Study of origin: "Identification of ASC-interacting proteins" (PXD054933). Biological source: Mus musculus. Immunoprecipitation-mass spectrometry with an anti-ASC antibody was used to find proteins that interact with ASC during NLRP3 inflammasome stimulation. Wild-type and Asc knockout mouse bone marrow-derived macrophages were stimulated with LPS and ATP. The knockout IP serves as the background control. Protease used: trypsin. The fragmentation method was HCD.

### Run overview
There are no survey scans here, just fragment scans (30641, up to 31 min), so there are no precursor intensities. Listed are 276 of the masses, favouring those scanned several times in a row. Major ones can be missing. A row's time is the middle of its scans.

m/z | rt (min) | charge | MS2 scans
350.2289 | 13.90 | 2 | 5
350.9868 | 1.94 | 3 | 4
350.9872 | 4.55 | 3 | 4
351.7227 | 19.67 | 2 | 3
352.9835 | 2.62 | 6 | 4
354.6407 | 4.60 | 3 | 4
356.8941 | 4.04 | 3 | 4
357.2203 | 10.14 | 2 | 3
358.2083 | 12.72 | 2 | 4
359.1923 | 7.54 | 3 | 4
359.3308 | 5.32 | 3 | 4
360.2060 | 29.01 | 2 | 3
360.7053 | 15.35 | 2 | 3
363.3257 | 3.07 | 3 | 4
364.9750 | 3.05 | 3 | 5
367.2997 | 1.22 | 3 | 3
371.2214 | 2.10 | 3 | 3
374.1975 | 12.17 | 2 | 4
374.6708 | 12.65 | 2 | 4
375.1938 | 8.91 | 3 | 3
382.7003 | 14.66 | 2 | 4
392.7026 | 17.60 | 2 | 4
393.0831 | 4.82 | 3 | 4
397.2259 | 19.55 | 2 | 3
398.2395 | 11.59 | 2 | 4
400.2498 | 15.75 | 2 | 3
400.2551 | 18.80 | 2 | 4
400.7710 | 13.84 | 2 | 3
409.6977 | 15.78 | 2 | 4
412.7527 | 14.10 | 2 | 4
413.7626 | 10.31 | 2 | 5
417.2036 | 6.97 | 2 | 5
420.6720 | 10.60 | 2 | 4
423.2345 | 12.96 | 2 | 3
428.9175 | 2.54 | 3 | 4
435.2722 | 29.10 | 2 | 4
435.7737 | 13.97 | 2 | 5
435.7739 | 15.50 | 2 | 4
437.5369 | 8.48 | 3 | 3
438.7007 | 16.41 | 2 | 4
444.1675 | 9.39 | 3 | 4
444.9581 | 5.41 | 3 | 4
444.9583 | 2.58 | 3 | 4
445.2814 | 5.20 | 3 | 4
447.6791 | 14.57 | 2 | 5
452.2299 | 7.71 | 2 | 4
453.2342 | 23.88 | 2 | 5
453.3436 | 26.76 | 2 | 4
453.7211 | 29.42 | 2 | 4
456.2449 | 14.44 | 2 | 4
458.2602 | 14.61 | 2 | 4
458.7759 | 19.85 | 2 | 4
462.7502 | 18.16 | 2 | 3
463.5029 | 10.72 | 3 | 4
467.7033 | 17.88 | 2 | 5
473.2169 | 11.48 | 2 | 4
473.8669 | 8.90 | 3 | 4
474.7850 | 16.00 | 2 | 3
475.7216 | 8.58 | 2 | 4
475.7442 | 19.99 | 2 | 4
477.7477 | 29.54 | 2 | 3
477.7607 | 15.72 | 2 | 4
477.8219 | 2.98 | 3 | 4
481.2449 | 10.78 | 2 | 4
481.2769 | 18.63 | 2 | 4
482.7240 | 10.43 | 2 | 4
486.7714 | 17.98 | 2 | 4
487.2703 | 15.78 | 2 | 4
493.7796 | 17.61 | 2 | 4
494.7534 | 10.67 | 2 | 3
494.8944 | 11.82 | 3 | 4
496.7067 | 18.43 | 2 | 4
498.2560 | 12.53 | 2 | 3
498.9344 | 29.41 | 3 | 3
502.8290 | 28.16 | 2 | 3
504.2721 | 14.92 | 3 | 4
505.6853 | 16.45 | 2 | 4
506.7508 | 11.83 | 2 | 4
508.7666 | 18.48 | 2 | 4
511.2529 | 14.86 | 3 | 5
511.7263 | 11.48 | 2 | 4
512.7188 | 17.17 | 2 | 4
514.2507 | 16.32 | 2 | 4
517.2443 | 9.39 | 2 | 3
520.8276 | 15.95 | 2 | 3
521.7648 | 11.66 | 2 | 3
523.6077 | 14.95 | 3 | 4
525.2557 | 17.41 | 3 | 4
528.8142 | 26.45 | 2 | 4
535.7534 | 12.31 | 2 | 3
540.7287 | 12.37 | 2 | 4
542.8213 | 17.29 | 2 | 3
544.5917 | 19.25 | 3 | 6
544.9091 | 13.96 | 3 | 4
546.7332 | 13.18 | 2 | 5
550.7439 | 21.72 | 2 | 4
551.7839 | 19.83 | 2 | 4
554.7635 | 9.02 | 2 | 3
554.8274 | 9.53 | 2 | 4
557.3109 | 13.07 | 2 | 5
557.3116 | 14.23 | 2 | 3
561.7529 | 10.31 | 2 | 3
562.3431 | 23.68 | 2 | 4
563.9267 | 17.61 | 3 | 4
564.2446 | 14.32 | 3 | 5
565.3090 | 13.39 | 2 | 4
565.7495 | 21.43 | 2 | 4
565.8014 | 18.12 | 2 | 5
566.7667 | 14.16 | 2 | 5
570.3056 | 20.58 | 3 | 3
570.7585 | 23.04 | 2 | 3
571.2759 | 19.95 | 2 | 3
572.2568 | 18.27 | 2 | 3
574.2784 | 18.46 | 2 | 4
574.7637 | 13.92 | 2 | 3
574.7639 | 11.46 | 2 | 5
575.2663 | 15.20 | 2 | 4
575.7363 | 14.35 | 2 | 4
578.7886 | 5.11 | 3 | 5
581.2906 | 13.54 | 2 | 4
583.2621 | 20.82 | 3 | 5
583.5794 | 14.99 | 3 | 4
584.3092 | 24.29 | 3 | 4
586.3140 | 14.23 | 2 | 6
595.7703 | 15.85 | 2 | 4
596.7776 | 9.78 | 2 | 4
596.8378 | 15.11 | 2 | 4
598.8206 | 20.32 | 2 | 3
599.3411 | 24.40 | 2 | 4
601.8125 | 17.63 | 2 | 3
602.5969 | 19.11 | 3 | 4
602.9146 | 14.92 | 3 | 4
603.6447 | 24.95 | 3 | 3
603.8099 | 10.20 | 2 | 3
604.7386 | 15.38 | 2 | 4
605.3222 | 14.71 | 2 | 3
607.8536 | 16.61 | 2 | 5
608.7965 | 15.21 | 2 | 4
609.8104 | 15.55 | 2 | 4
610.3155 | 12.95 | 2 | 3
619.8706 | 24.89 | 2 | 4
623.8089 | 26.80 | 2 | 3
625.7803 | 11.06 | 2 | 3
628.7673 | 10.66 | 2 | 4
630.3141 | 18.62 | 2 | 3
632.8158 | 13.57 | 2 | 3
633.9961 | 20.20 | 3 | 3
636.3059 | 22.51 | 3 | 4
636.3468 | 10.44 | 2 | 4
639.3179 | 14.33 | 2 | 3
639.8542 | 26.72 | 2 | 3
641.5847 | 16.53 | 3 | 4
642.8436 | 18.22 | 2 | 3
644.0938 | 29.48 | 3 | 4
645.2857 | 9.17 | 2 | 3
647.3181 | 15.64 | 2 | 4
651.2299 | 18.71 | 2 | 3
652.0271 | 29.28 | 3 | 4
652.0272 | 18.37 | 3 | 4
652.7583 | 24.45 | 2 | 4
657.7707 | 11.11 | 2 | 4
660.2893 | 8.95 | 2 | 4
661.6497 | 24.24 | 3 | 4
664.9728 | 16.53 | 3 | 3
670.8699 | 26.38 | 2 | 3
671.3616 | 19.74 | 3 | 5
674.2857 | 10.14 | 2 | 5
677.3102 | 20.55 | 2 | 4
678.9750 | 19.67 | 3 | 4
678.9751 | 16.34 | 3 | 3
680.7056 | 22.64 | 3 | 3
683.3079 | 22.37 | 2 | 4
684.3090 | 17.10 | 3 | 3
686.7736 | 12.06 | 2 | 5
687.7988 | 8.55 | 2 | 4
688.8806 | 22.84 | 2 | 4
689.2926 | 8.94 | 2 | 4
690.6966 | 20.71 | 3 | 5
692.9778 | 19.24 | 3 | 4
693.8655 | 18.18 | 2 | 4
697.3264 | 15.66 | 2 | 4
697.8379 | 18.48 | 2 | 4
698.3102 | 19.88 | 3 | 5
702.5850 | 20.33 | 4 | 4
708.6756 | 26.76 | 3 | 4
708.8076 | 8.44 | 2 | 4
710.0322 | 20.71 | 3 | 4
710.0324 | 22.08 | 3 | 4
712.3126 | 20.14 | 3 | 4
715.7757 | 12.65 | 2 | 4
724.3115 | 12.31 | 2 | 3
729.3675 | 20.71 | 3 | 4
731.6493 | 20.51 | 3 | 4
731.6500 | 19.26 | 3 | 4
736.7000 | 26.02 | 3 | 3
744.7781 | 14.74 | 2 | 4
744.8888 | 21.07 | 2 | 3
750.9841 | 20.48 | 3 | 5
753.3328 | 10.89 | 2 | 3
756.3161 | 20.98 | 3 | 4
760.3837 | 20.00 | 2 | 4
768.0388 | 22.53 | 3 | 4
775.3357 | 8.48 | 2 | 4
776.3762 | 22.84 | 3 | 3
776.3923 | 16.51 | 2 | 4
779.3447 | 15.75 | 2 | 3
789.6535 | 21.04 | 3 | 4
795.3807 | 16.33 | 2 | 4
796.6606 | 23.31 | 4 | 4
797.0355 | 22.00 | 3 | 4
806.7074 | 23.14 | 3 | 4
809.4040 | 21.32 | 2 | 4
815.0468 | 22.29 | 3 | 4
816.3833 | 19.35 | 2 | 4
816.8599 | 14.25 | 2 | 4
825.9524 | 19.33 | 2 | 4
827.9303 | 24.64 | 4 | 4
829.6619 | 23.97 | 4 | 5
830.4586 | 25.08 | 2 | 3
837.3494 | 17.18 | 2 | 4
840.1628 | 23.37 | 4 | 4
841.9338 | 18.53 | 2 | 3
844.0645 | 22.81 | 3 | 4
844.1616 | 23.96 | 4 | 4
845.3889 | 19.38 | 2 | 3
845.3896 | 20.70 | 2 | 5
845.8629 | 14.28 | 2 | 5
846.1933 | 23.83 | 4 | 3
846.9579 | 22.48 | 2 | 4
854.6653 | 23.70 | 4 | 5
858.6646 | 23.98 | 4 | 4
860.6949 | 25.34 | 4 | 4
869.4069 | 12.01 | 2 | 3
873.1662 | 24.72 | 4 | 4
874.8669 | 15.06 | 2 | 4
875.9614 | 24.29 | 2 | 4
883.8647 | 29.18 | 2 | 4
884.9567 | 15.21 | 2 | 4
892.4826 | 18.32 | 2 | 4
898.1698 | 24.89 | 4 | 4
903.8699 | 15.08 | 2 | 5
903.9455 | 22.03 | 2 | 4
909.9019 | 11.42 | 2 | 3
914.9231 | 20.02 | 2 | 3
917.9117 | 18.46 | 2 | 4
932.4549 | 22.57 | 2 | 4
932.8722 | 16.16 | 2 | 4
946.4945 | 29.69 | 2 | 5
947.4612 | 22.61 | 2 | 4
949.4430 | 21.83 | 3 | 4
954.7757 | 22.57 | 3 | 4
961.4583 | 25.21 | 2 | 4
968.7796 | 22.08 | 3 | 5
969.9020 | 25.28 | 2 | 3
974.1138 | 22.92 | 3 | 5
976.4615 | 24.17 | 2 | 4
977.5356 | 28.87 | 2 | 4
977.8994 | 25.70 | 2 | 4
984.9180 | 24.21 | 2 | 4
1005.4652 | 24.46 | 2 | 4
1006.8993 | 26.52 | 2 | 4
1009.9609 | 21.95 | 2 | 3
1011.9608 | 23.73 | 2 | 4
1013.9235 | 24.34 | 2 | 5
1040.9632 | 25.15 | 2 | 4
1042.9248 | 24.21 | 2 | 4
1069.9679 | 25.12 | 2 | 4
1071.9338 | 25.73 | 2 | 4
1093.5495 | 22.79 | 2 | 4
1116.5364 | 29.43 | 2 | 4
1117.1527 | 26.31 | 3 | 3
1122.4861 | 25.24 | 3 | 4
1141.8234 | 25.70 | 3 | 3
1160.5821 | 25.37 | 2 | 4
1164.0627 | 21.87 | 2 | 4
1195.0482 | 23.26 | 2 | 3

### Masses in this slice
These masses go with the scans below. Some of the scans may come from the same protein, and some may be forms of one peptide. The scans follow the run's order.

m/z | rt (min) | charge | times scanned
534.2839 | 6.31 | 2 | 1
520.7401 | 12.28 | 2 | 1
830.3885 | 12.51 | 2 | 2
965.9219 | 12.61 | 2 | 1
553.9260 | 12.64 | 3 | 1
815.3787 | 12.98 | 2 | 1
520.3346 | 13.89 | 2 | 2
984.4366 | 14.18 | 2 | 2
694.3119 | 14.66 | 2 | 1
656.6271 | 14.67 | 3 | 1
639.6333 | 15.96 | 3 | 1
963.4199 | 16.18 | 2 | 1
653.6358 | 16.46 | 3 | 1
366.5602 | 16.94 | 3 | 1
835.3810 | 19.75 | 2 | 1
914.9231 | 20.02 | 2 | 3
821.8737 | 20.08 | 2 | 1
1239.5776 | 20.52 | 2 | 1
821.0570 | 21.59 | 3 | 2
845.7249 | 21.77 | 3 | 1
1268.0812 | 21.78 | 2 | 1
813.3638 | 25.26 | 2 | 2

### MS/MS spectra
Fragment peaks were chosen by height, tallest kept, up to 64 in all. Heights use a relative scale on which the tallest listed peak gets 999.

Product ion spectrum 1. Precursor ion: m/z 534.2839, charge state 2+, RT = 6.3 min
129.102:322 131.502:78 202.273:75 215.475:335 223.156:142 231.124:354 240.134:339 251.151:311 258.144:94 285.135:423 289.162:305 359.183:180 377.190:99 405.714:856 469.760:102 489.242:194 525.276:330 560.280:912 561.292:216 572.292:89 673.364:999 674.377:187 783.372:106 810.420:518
Rank 1: EKHLAAENR, probability 0.98
Peaks accounted for:
223.16  int(HL-CO)
240.13  b2-H2O
251.15  int(HL)
258.14  b2
289.16  y2
377.19  b3-H2O
405.71  y7^2+
469.76  y8^2+
489.24  y4
525.28  precursor-H2O^2+
560.28  y5
673.36  y6
810.42  y7

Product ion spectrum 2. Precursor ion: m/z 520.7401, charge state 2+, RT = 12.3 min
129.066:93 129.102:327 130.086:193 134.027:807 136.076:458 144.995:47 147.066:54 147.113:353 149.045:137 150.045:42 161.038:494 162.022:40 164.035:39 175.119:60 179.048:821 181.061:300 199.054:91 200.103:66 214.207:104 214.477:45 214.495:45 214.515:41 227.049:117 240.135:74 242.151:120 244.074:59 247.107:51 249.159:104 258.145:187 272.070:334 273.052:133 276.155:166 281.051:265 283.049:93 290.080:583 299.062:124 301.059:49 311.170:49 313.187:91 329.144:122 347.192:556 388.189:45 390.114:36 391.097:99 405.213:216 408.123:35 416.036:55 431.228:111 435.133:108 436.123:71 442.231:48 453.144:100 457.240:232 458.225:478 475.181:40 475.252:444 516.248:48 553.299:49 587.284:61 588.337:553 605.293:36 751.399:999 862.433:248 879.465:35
Rank 1: C[+58.0055]QYLQAEK, probability 0.90
Peaks accounted for:
129.10  y1-H2O
130.09  y1-NH3
134.03  a1
136.08  imm(Y)
147.11  y1
200.10  int(QA)
242.15  int(LQ)
258.15  y2-H2O
272.07  b2-H2O
273.05  b2-NH3
276.16  y2
290.08  b2
313.19  int(LQA)
329.14  int(QAE)
347.19  y3
405.21  int(QYL)
431.23  y7-H2O^2+
435.13  b3-H2O
442.23  int(LQAE)
453.14  b3
457.24  y4-H2O
458.23  y4-NH3
475.25  y4
588.34  y5
751.40  y6
862.43  y7-NH3
879.47  y7

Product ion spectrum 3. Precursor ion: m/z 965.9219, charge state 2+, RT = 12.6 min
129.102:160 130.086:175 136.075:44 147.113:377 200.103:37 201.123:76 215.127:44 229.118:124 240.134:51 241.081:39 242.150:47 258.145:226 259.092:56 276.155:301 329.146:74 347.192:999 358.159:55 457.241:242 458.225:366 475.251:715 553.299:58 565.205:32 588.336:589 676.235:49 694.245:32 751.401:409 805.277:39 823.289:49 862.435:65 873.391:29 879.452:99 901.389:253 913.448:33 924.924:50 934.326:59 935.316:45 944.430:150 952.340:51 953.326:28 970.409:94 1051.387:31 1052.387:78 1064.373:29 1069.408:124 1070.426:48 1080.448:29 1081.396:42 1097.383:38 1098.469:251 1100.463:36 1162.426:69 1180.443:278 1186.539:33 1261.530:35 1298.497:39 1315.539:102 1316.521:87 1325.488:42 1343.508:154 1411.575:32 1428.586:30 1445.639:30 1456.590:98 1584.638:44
Rank 1: VEEEEERC[+47.9847]QYLQAEK, probability 0.40; or anything else, probability 0.60
Peaks accounted for:
129.10  y1-H2O
130.09  y1-NH3
136.08  imm(Y)
147.11  y1
200.10  int(QA)
201.12  a2
229.12  b2
241.08  int(EE-H2O)
242.15  int(LQ)
258.15  y2-H2O
259.09  int(EE)
276.16  y2
329.15  int(QAE)
347.19  y3
358.16  b3
457.24  y4-H2O
458.23  y4-NH3
475.25  y4
565.21  int(ERC[+47.9847]Q)
588.34  y5
751.40  y6
862.44  y7-NH3
873.39  a7
879.45  y7
901.39  b7
1052.39  b8
1162.43  b9-H2O
1180.44  b9
1325.49  b10-H2O
1343.51  b10
1428.59  a11
1456.59  b11
1584.64  b12

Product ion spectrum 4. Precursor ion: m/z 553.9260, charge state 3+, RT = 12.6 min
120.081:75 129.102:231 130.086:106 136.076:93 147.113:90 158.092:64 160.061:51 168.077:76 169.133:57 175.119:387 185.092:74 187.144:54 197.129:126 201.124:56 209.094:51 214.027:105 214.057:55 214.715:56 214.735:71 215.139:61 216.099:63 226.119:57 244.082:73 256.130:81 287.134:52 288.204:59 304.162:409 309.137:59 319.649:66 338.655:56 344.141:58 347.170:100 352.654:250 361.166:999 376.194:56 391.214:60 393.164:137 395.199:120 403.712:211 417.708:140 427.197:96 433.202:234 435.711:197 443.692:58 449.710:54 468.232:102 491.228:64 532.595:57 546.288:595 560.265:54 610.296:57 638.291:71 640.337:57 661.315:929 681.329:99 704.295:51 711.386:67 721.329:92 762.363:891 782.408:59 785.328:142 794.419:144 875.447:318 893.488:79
Rank 1: NK(+58.01)HEAM(+15.99)ITDLEER, probability 0.55; or anything else, probability 0.45
Peaks accounted for:
158.09  y1-NH3
175.12  y1
187.14  int(IT-CO)
197.13  int(IT-H2O)
215.14  int(IT)
287.13  y2-NH3
304.16  y2
319.65  b5^2+
393.16  b6^2+
433.20  y3
449.71  b7^2+
491.23  b8-H2O^2+
532.60  precursor-CH4SO^3+
546.29  y4
610.30  a5
638.29  b5
661.32  y5
721.33  b6-CH4SO
762.36  y6
785.33  b6
875.45  y7

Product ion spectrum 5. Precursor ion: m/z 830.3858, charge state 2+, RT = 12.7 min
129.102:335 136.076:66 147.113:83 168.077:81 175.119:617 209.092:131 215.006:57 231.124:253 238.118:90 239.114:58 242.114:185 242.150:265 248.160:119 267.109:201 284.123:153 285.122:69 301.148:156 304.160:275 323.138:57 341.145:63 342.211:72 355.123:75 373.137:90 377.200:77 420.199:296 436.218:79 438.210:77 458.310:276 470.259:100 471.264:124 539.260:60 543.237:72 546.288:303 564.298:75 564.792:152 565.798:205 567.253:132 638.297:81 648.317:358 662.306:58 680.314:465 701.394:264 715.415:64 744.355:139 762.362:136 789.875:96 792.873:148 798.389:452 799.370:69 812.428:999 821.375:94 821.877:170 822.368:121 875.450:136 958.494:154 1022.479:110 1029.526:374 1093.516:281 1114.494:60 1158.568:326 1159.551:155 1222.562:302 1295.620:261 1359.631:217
Rank 1: NK(+58.01)HEAM(+15.99)ITDLEER, probability 0.70; or anything else, probability 0.30
Peaks accounted for:
175.12  y1
284.12  b2-NH3
301.15  b2
304.16  y2
420.20  b3-H2O
438.21  b3
539.26  a4
546.29  y4
567.25  b4
638.30  b5
648.32  y11-CH4SO^2+
680.31  y11^2+
744.36  y6-H2O
762.36  y6
798.39  precursor-CH4SO^2+
821.38  precursor-H2O^2+
821.88  precursor-NH3^2+
875.45  y7
1022.48  y8
1029.53  y9-CH4SO
1093.52  y9
1114.49  b9
1158.57  y10-CH4SO
1222.56  y10
1295.62  y11-CH4SO
1359.63  y11

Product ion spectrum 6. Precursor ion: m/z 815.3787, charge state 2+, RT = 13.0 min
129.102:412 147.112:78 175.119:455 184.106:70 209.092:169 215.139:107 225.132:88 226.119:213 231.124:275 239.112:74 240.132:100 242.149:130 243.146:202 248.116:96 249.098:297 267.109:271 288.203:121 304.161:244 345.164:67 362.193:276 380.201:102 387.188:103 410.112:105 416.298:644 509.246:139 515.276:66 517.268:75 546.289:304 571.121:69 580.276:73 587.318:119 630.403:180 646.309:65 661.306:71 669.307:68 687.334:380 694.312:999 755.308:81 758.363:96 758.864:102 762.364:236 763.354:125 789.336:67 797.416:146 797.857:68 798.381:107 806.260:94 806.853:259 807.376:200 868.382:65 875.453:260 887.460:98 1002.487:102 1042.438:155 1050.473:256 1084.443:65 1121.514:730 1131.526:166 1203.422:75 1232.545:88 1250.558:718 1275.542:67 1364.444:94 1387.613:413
Rank 1: unidentified

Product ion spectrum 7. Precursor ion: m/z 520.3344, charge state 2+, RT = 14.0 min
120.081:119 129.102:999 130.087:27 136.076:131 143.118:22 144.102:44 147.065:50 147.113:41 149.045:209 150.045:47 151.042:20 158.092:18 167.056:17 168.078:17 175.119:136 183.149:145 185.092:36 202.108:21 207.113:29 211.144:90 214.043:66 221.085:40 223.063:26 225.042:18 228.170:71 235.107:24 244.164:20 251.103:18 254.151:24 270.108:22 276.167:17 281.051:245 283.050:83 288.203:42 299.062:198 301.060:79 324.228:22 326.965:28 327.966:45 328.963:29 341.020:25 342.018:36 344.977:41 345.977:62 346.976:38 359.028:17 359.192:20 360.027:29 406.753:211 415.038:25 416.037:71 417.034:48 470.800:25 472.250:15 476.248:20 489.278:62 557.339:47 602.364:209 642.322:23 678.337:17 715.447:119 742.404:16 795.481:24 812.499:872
Rank 1: VKPLLNSIR, probability 0.99
Peaks accounted for:
158.09  y1-NH3
175.12  y1
211.14  b2-NH3
228.17  b2
288.20  y2
324.23  int(PLL)
406.75  y7^2+
470.80  y8^2+
472.25  y4-NH3
489.28  y4
602.36  y5
715.45  y6
812.50  y7

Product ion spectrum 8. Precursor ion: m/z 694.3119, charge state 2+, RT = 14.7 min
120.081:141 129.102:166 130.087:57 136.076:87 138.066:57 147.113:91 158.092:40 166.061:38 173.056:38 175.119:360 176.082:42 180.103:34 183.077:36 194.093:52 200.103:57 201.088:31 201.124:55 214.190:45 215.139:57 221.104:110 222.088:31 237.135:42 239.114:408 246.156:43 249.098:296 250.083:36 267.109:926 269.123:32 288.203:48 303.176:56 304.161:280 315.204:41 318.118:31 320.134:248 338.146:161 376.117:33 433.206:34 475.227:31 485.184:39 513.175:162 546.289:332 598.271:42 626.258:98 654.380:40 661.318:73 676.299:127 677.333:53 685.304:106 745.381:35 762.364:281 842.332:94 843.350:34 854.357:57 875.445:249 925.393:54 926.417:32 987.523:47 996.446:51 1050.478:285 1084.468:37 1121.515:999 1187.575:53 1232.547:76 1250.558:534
Rank 1: HEAM(+15.99)IT(+27.99)DLEER, probability 0.25; or anything else, probability 0.75
Peaks accounted for:
158.09  y1-NH3
175.12  y1
183.08  int(EA-H2O)
201.09  int(EA)
239.11  a2
249.10  b2-H2O
267.11  b2
304.16  y2
320.13  b3-H2O
338.15  b3
433.21  y3
485.18  b4
546.29  y4
598.27  b5
661.32  y5
685.30  precursor-H2O^2+
842.33  b7
1050.48  y8
1084.47  b9
1121.52  y9
1232.55  y10-H2O
1250.56  y10

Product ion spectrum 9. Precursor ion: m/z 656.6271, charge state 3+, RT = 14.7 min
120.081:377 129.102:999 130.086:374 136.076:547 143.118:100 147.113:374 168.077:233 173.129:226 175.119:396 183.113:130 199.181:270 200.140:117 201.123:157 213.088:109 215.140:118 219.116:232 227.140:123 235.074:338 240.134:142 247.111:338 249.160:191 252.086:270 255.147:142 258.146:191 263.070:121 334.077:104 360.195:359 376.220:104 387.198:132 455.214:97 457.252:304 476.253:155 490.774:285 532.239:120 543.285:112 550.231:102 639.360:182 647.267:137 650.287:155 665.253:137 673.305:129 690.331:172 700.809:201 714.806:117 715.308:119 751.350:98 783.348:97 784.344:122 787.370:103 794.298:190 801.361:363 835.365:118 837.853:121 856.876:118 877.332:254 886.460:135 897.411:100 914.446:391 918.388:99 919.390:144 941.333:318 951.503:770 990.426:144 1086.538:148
Rank 1: no reliable match

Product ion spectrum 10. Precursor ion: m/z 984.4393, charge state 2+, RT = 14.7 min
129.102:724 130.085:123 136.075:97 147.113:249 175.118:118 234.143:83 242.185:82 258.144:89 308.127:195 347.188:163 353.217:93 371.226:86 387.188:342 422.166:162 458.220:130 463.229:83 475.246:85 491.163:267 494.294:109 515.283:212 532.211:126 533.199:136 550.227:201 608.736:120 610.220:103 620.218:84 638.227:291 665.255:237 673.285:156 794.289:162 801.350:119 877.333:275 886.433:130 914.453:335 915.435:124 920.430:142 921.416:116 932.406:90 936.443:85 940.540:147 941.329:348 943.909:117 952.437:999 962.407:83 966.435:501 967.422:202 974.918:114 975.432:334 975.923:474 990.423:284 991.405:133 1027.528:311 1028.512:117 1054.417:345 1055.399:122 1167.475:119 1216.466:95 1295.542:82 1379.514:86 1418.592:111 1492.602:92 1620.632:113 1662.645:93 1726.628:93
Rank 1: no reliable match

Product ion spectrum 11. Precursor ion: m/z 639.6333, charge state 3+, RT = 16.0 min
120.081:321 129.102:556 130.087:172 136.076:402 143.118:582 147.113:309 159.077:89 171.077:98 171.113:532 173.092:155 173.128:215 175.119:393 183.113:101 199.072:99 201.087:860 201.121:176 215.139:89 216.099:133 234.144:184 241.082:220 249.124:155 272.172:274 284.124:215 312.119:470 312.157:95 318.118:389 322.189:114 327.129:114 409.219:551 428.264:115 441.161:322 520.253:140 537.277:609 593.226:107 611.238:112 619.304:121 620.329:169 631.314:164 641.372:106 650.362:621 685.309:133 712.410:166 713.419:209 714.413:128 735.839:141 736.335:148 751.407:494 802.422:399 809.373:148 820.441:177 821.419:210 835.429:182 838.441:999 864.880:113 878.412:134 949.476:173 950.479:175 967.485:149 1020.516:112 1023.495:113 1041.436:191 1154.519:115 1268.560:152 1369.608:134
Rank 1: VAEFTTNLM(+31.99)EEEEKSK, probability 0.90
Peaks accounted for:
120.08  imm(F)
129.10  y1-H2O
130.09  y1-NH3
143.12  a2
147.11  y1
171.11  b2
234.14  y2
620.33  y5
631.31  b6-H2O
685.31  y11^2+
735.84  y12^2+
736.34  y12^2+ isotope
809.37  y13^2+
864.88  y14-H2O^2+
878.41  y7
1041.44  y8
1154.52  y9
1268.56  y10
1369.61  y11

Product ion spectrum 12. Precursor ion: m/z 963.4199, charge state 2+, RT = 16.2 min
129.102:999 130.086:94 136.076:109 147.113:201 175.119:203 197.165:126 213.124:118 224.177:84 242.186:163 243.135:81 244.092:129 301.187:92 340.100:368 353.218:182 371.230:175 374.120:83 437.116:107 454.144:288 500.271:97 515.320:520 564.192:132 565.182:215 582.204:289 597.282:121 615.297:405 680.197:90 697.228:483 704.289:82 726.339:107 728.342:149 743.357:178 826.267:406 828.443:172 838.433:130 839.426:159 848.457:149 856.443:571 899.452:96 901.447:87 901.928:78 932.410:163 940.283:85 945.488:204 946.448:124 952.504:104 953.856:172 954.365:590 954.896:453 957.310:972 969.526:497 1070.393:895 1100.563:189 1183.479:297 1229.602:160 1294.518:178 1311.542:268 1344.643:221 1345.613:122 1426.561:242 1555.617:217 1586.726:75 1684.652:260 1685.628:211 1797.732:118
Rank 1: no confident match

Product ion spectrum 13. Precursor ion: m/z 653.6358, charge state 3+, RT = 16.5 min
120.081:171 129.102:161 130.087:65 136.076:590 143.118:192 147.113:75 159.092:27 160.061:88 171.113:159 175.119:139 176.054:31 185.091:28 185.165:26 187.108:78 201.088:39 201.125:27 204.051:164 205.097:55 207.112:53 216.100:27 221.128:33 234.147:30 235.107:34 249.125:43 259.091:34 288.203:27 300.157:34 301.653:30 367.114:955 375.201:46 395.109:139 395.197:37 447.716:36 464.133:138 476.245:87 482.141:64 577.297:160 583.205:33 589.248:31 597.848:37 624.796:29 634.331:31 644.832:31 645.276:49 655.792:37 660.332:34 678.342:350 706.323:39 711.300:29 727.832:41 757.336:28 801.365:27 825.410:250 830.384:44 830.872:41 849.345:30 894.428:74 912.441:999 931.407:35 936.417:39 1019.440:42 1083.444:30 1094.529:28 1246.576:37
Against scan 11, this peptide measures about 42.01 Da heavier. The peaks in common include that scan's b2, y1 and y2. Shifted by that mass, divided by the ion's charge: scan 11's y8 to 1083.44, y11^2+ to 706.32, y13^2+ to 830.38.
Rank 1: VAEFTTNLM(+15.99)EEEEK(+58.01)SK, probability 0.70; or anything else, probability 0.30
Peaks accounted for:
120.08  imm(F)
129.10  y1-H2O
130.09  y1-NH3
143.12  a2
147.11  y1
171.11  b2
234.15  y2
300.16  b3
655.79  y10^2+
660.33  y5-H2O
678.34  y5
706.32  y11^2+
830.38  y13^2+
936.42  y7
1083.44  y8
1246.58  y10-CH4SO

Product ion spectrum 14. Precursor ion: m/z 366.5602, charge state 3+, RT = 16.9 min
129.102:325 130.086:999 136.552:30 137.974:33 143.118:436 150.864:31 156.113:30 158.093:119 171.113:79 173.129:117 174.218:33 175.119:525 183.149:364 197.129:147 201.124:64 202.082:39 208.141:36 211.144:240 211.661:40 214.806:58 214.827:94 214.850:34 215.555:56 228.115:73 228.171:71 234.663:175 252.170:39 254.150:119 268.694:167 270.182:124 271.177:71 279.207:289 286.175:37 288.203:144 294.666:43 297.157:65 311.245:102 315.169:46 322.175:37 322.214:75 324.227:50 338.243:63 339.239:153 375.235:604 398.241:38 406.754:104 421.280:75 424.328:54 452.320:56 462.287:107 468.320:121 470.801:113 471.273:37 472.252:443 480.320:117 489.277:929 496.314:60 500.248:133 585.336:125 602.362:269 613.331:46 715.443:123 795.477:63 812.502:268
Relative to scan 7, the neutral mass is about 58.00 Da heavier. The peaks in common include that scan's y1, y2, y4, y5, y6, y7 and y7^2+. Shifted by that mass: scan 7's b2 to 286.18.
Rank 1: VK(+58.01)PLLNSIR, probability 0.60; or anything else, probability 0.40
Peaks accounted for:
158.09  y1-NH3
173.13  int(SI-CO)
175.12  y1
183.15  int(PL-CO)
201.12  int(SI)
202.08  int(NS)
211.14  int(PL)
271.18  y2-NH3
286.18  b2
288.20  y2
297.16  int(LNS-H2O)
315.17  int(LNS)
324.23  int(PLL)
375.24  y3
398.24  y7-NH3^2+
406.75  y7^2+
462.29  b8^2+
468.32  a4
471.27  y4-H2O
472.25  y4-NH3
489.28  y4
496.31  b4
585.34  y5-NH3
602.36  y5
715.44  y6
795.48  y7-NH3
812.50  y7

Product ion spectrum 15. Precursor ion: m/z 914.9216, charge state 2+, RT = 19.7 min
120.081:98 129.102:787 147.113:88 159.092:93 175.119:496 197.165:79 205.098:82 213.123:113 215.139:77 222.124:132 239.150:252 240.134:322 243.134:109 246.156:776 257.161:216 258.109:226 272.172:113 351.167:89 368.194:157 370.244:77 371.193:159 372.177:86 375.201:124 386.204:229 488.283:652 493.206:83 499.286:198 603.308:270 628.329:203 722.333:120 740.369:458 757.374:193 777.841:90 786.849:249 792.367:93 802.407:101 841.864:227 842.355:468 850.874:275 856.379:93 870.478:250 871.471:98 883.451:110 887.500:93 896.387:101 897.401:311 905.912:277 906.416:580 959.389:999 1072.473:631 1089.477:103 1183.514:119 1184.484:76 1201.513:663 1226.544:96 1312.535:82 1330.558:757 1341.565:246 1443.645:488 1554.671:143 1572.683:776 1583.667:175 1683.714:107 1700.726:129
Rank 1: no confident match

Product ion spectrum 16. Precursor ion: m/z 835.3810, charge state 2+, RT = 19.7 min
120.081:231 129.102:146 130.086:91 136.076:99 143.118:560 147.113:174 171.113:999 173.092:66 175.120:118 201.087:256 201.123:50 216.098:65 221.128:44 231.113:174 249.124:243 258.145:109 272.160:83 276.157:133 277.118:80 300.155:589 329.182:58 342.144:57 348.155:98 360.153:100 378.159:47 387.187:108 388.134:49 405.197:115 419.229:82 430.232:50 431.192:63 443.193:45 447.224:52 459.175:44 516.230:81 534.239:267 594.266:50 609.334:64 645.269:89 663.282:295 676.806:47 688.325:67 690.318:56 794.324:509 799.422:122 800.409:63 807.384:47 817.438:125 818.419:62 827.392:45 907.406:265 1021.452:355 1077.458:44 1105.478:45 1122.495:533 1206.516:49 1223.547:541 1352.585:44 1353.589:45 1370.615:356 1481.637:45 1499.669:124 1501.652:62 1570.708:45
Against scan 11, this peptide measures about 247.13 Da lighter. The peaks in common include that scan's b2 and y1. Shifted by that mass: scan 11's y9 to 907.41 (y7 here), y10 to 1021.45 (y8 here), y11 to 1122.50 (y9 here).
Rank 1: VAEFTTNLMEEEEK, probability 0.99
Peaks accounted for:
120.08  imm(F)
129.10  y1-H2O
130.09  y1-NH3
143.12  a2
147.11  y1
171.11  b2
173.09  int(AE-CO)
201.09  int(AE)
216.10  int(TN)
221.13  int(FT-CO)
231.11  int(FT-H2O)
249.12  int(FT)
258.15  y2-H2O
272.16  a3
276.16  y2
277.12  int(EF)
300.16  b3
329.18  int(TNL)
348.16  int(AEF)
387.19  y3-H2O
388.13  int(EEE)
405.20  y3
419.23  a4
430.23  int(TTNL)
447.22  b4
516.23  y4-H2O
534.24  y4
645.27  y5-H2O
663.28  y5
676.81  y11-H2O^2+
794.32  y6
907.41  y7
1021.45  y8
1105.48  y9-NH3
1122.50  y9
1206.52  y10-NH3
1223.55  y10
1353.59  y11-NH3
1370.62  y11
1481.64  y12-H2O
1499.67  y12
1570.71  y13

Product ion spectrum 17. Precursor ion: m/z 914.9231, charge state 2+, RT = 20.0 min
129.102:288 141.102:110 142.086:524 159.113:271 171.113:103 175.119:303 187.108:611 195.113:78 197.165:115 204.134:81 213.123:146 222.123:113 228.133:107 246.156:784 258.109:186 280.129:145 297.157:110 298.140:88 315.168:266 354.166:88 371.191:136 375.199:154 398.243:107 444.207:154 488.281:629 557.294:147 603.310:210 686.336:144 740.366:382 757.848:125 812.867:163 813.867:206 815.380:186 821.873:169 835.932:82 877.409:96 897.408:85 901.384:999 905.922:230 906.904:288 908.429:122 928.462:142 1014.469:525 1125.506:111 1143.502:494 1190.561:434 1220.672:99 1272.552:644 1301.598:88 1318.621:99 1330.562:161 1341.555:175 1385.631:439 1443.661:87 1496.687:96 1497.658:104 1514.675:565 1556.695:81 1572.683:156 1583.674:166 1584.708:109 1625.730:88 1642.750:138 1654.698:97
Rank 1: K[+58.0055]QELEEIC[+58.0055]HDLEAR, probability 0.40; or anything else, probability 0.60
Peaks accounted for:
159.11  a1
175.12  y1
246.16  y2
258.11  int(QE)
297.16  b2-H2O
298.14  b2-NH3
315.17  b2
371.19  int(QEL)
375.20  y3
444.21  b3
488.28  y4
557.29  b4
603.31  y5
686.34  b5
740.37  y6
757.85  y12^2+
812.87  y13-H2O^2+
815.38  b6
821.87  y13^2+
901.38  y7
905.92  precursor-H2O^2+
928.46  b7
1014.47  y8
1125.51  y9-H2O
1143.50  y9
1272.55  y10
1341.56  b10
1385.63  y11
1496.69  y12-H2O
1497.66  y12-NH3
1514.68  y12
1583.67  b12
1625.73  y13-NH3
1642.75  y13

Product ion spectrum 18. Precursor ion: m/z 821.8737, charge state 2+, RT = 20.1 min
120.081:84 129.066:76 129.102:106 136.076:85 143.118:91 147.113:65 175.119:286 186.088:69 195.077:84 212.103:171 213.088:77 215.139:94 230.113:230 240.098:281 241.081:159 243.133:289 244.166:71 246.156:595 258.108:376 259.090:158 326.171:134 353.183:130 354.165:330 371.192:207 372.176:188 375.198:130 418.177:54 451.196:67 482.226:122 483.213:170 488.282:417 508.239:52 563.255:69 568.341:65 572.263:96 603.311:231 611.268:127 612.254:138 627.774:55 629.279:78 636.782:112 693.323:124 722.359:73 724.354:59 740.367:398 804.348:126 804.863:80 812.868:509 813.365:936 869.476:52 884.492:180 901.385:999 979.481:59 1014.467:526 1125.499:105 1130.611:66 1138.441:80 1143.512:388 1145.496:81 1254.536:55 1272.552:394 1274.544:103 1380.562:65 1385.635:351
Rank 1: QELEEIC[+58.0055]HDLEAR, probability 0.90
Peaks accounted for:
175.12  y1
215.14  int(EL-CO)
230.11  a2
240.10  b2-H2O
241.08  b2-NH3
243.13  int(EL)
246.16  y2
258.11  b2
259.09  int(EE)
353.18  b3-H2O
354.17  b3-NH3
371.19  b3
372.18  int(ELE)
375.20  y3
451.20  y7^2+
482.23  b4-H2O
483.21  b4-NH3
488.28  y4
563.26  y9-H2O^2+
572.26  y9^2+
603.31  y5
611.27  b5-H2O
612.25  b5-NH3
627.77  y10-H2O^2+
629.28  b5
636.78  y10^2+
693.32  y11^2+
722.36  y6-H2O
724.35  b6-H2O
740.37  y6
812.87  precursor-H2O^2+
813.37  precursor-NH3^2+
901.39  y7
1014.47  y8
1125.50  y9-H2O
1138.44  b9-NH3
1143.51  y9
1254.54  y10-H2O
1272.55  y10
1380.56  b11-NH3
1385.64  y11

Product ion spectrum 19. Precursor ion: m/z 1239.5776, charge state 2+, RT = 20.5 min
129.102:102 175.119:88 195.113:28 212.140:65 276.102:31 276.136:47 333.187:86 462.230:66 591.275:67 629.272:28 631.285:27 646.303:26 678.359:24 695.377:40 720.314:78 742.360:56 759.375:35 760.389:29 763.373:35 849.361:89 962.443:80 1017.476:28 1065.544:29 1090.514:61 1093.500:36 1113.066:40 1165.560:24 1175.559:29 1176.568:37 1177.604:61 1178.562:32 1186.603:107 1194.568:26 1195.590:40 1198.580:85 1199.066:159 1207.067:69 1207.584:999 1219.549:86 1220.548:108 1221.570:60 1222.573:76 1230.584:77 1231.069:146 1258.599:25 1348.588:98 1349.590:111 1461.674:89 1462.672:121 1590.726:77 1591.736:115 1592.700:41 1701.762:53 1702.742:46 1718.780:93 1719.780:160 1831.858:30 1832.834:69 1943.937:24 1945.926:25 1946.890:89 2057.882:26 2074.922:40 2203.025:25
Rank 1: KM(+15.99)QQNIQELEEQLEEEESAR as its M+1 isotope, probability 0.80; or KM(+15.99)QQNIQ(+0.98)ELEEQLEEEESAR, probability 0.10
Deamidation and a 13C precursor both add about 1 Da.
Peaks accounted for, assuming the first:
175.12  y1
212.14  b2-CH4SO
276.14  b2
333.19  y3
462.23  y4
591.28  y5
629.27  b5-NH3
646.30  b5
720.31  y6
742.36  b6-NH3
759.38  b6
849.36  y7
962.44  y8
1090.51  y9
1219.55  y10
1220.55  y10 isotope
1230.58  precursor-NH3^2+
1258.60  b10
1348.59  y11
1349.59  y11 isotope
1461.67  y12
1462.67  y12 isotope
1590.73  y13
1591.74  y13 isotope
1701.76  y14-NH3
1718.78  y14
1719.78  y14 isotope
1831.86  y15
1945.93  y16

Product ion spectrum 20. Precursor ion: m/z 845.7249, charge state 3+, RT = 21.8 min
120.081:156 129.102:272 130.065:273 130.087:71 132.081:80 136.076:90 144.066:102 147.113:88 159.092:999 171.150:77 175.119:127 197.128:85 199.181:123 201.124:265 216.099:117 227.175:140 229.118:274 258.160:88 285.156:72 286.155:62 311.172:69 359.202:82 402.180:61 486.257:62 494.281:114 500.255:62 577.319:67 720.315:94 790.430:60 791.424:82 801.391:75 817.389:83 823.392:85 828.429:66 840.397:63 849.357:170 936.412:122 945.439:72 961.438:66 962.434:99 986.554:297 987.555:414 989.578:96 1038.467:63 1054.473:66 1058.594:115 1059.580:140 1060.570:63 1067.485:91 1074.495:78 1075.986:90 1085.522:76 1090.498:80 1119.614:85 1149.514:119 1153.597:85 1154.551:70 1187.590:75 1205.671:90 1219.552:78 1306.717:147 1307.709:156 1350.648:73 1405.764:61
Rank 1: unknown

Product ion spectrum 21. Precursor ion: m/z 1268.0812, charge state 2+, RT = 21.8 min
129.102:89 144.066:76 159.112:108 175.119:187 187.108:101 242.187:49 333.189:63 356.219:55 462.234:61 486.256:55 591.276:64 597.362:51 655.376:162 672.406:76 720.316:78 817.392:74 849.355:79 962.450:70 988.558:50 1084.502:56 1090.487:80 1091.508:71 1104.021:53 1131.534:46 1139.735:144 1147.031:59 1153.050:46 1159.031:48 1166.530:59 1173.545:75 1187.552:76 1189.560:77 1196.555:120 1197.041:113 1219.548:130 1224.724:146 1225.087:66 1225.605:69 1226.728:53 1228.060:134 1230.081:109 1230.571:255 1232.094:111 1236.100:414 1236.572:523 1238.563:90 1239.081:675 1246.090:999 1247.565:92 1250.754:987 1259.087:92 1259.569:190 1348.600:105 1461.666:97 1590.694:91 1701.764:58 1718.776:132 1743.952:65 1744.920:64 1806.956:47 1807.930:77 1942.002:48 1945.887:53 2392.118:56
Rank 1: K(+58.01)M(+15.99)QQNIQELEEQLEEEESAR, probability 0.70; or anything else, probability 0.30
Peaks accounted for:
159.11  a1
175.12  y1
333.19  y3
462.23  y4
591.28  y5
720.32  y6
817.39  b6
849.36  y7
962.45  y8
1090.49  y9
1166.53  y19-NH3^2+
1187.55  b9
1219.55  y10
1259.09  precursor-H2O^2+
1259.57  precursor-NH3^2+
1348.60  y11
1461.67  y12
1590.69  y13
1701.76  y14-NH3
1718.78  y14
1945.89  y16

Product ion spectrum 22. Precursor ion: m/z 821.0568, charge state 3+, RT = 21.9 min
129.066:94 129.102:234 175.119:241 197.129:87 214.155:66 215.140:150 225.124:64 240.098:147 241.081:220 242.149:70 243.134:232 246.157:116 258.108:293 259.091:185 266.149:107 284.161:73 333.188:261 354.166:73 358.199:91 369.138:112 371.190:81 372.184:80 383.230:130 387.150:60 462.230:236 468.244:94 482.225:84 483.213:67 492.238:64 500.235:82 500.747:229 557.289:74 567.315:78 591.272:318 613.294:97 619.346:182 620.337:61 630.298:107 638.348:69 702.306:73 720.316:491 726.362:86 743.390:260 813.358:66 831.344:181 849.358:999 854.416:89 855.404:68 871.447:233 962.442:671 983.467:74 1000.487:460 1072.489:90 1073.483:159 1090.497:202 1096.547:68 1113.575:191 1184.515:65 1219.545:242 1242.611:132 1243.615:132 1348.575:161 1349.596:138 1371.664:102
Rank 1: KMQQNIQELEEQLEEEESAR, probability 0.99
Peaks accounted for:
175.12  y1
214.16  int(IQ-CO)
215.14  int(EL-CO)
225.12  int(EL-H2O)
240.10  int(QE-H2O)
241.08  int(EE-H2O)
242.15  int(IQ)
243.13  int(EL)
246.16  y2
258.11  int(QE)
259.09  int(EE)
333.19  y3
369.14  int(EEQ-H2O)
371.19  int(IQE)
387.15  int(EEQ)
462.23  y4
492.24  b8-NH3^2+
500.24  int(QELE)
500.75  b8^2+
557.29  b9^2+
591.27  y5
613.29  b10-NH3^2+
630.30  b5
702.31  y6-H2O
720.32  y6
726.36  b6-NH3
743.39  b6
831.34  y7-H2O
849.36  y7
854.42  b7-NH3
871.45  b7
962.44  y8
983.47  b8-NH3
1000.49  b8
1072.49  y9-H2O
1073.48  y9-NH3
1090.50  y9
1096.55  b9-NH3
1113.58  b9
1219.55  y10
1242.61  b10
1243.62  b10 isotope
1348.58  y11
1371.66  b11

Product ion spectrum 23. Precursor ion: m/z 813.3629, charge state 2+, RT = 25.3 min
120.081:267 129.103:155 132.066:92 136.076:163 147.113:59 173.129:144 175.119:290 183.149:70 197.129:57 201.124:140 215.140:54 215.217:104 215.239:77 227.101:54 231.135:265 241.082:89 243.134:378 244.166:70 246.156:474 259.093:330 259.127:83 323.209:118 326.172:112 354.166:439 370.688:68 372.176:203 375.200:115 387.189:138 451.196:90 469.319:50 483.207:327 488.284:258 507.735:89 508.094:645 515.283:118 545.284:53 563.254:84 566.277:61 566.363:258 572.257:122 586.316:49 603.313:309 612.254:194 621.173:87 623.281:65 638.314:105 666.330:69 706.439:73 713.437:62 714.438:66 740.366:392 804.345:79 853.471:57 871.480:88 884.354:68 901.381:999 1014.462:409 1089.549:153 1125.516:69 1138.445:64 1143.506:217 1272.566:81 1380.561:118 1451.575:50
Compared with scan 18, this peptide measures about 17.02 Da lighter. The peaks in common include that scan's y5, y6, y7, y7^2+, y8, y9, y9^2+ and y10. Shifted by that mass: that scan's b2 to 241.08, b3 to 354.17, b5 to 612.25.
Rank 1: [-17.0265]-QELEEIC[+58.0055]HDLEAR, probability 0.90
Peaks accounted for:
175.12  y1
215.14  int(EL-CO)
241.08  b2
243.13  int(EL)
246.16  y2
259.09  int(EE)
326.17  a3
354.17  b3
370.69  y6^2+
372.18  int(ELE)
375.20  y3
451.20  y7^2+
483.21  b4
488.28  y4
507.74  y8^2+
563.25  y9-H2O^2+
572.26  y9^2+
603.31  y5
612.25  b5
740.37  y6
804.35  precursor-H2O^2+
884.35  y7-NH3
901.38  y7
1014.46  y8
1125.52  y9-H2O
1138.45  b9
1143.51  y9
1272.57  y10
1380.56  b11
1451.58  b12

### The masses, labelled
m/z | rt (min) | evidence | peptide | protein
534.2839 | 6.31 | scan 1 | EKHLAAENR | Myh9
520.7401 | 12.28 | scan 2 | C[+58.0055]QYLQAEK | Myh9
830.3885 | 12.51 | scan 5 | NK(+58.01)HEAM(+15.99)ITDLEER (uncertain) | Myh9, if the peptide is right
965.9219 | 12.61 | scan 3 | VEEEEERC[+47.9847]QYLQAEK (only a guess) | Myh9, if the peptide is right
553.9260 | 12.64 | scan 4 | NK(+58.01)HEAM(+15.99)ITDLEER (uncertain) | Myh9, if the peptide is right
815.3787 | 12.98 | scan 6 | unknown | -
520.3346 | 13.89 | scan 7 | VKPLLNSIR | Myh9
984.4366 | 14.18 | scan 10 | unknown | -
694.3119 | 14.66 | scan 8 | HEAM(+15.99)IT(+27.99)DLEER (only a guess) | Myh9, if the peptide is right
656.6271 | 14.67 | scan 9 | unknown | -
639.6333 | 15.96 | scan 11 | VAEFTTNLM(+31.99)EEEEKSK | Myh9
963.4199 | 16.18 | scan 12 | unknown | -
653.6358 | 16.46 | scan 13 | VAEFTTNLM(+15.99)EEEEK(+58.01)SK (uncertain) | Myh9, if the peptide is right
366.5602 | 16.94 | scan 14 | VK(+58.01)PLLNSIR (uncertain) | Myh9, if the peptide is right
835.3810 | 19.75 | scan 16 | VAEFTTNLMEEEEK | Myh9
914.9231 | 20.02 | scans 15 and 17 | K[+58.0055]QELEEIC[+58.0055]HDLEAR (only a guess) | Myh9, if the peptide is right
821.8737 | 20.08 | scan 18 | QELEEIC[+58.0055]HDLEAR | Myh9
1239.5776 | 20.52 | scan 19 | KM(+15.99)QQNIQELEEQLEEEESAR as its M+1 isotope (uncertain) | Myh9
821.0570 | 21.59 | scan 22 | KMQQNIQELEEQLEEEESAR | Myh9
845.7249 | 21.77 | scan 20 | unknown | -
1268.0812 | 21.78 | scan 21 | K(+58.01)M(+15.99)QQNIQELEEQLEEEESAR (uncertain) | Myh9, if the peptide is right
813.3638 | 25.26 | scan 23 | [-17.0265]-QELEEIC[+58.0055]HDLEAR | Myh9

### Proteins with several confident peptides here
- Scans 1, 2, 7, 11, 16, 18, 19, 22 and 23: 7 peptides of Myosin-9 (Myh9, Q8VDD5). These scans cover residues 834-842, 859-867, 911-923, 931-938, 940-959 and 1001-1016 of its 1960 residues. Scans 3, 4, 5, 8, 13, 14, 17 and 21 may belong here too.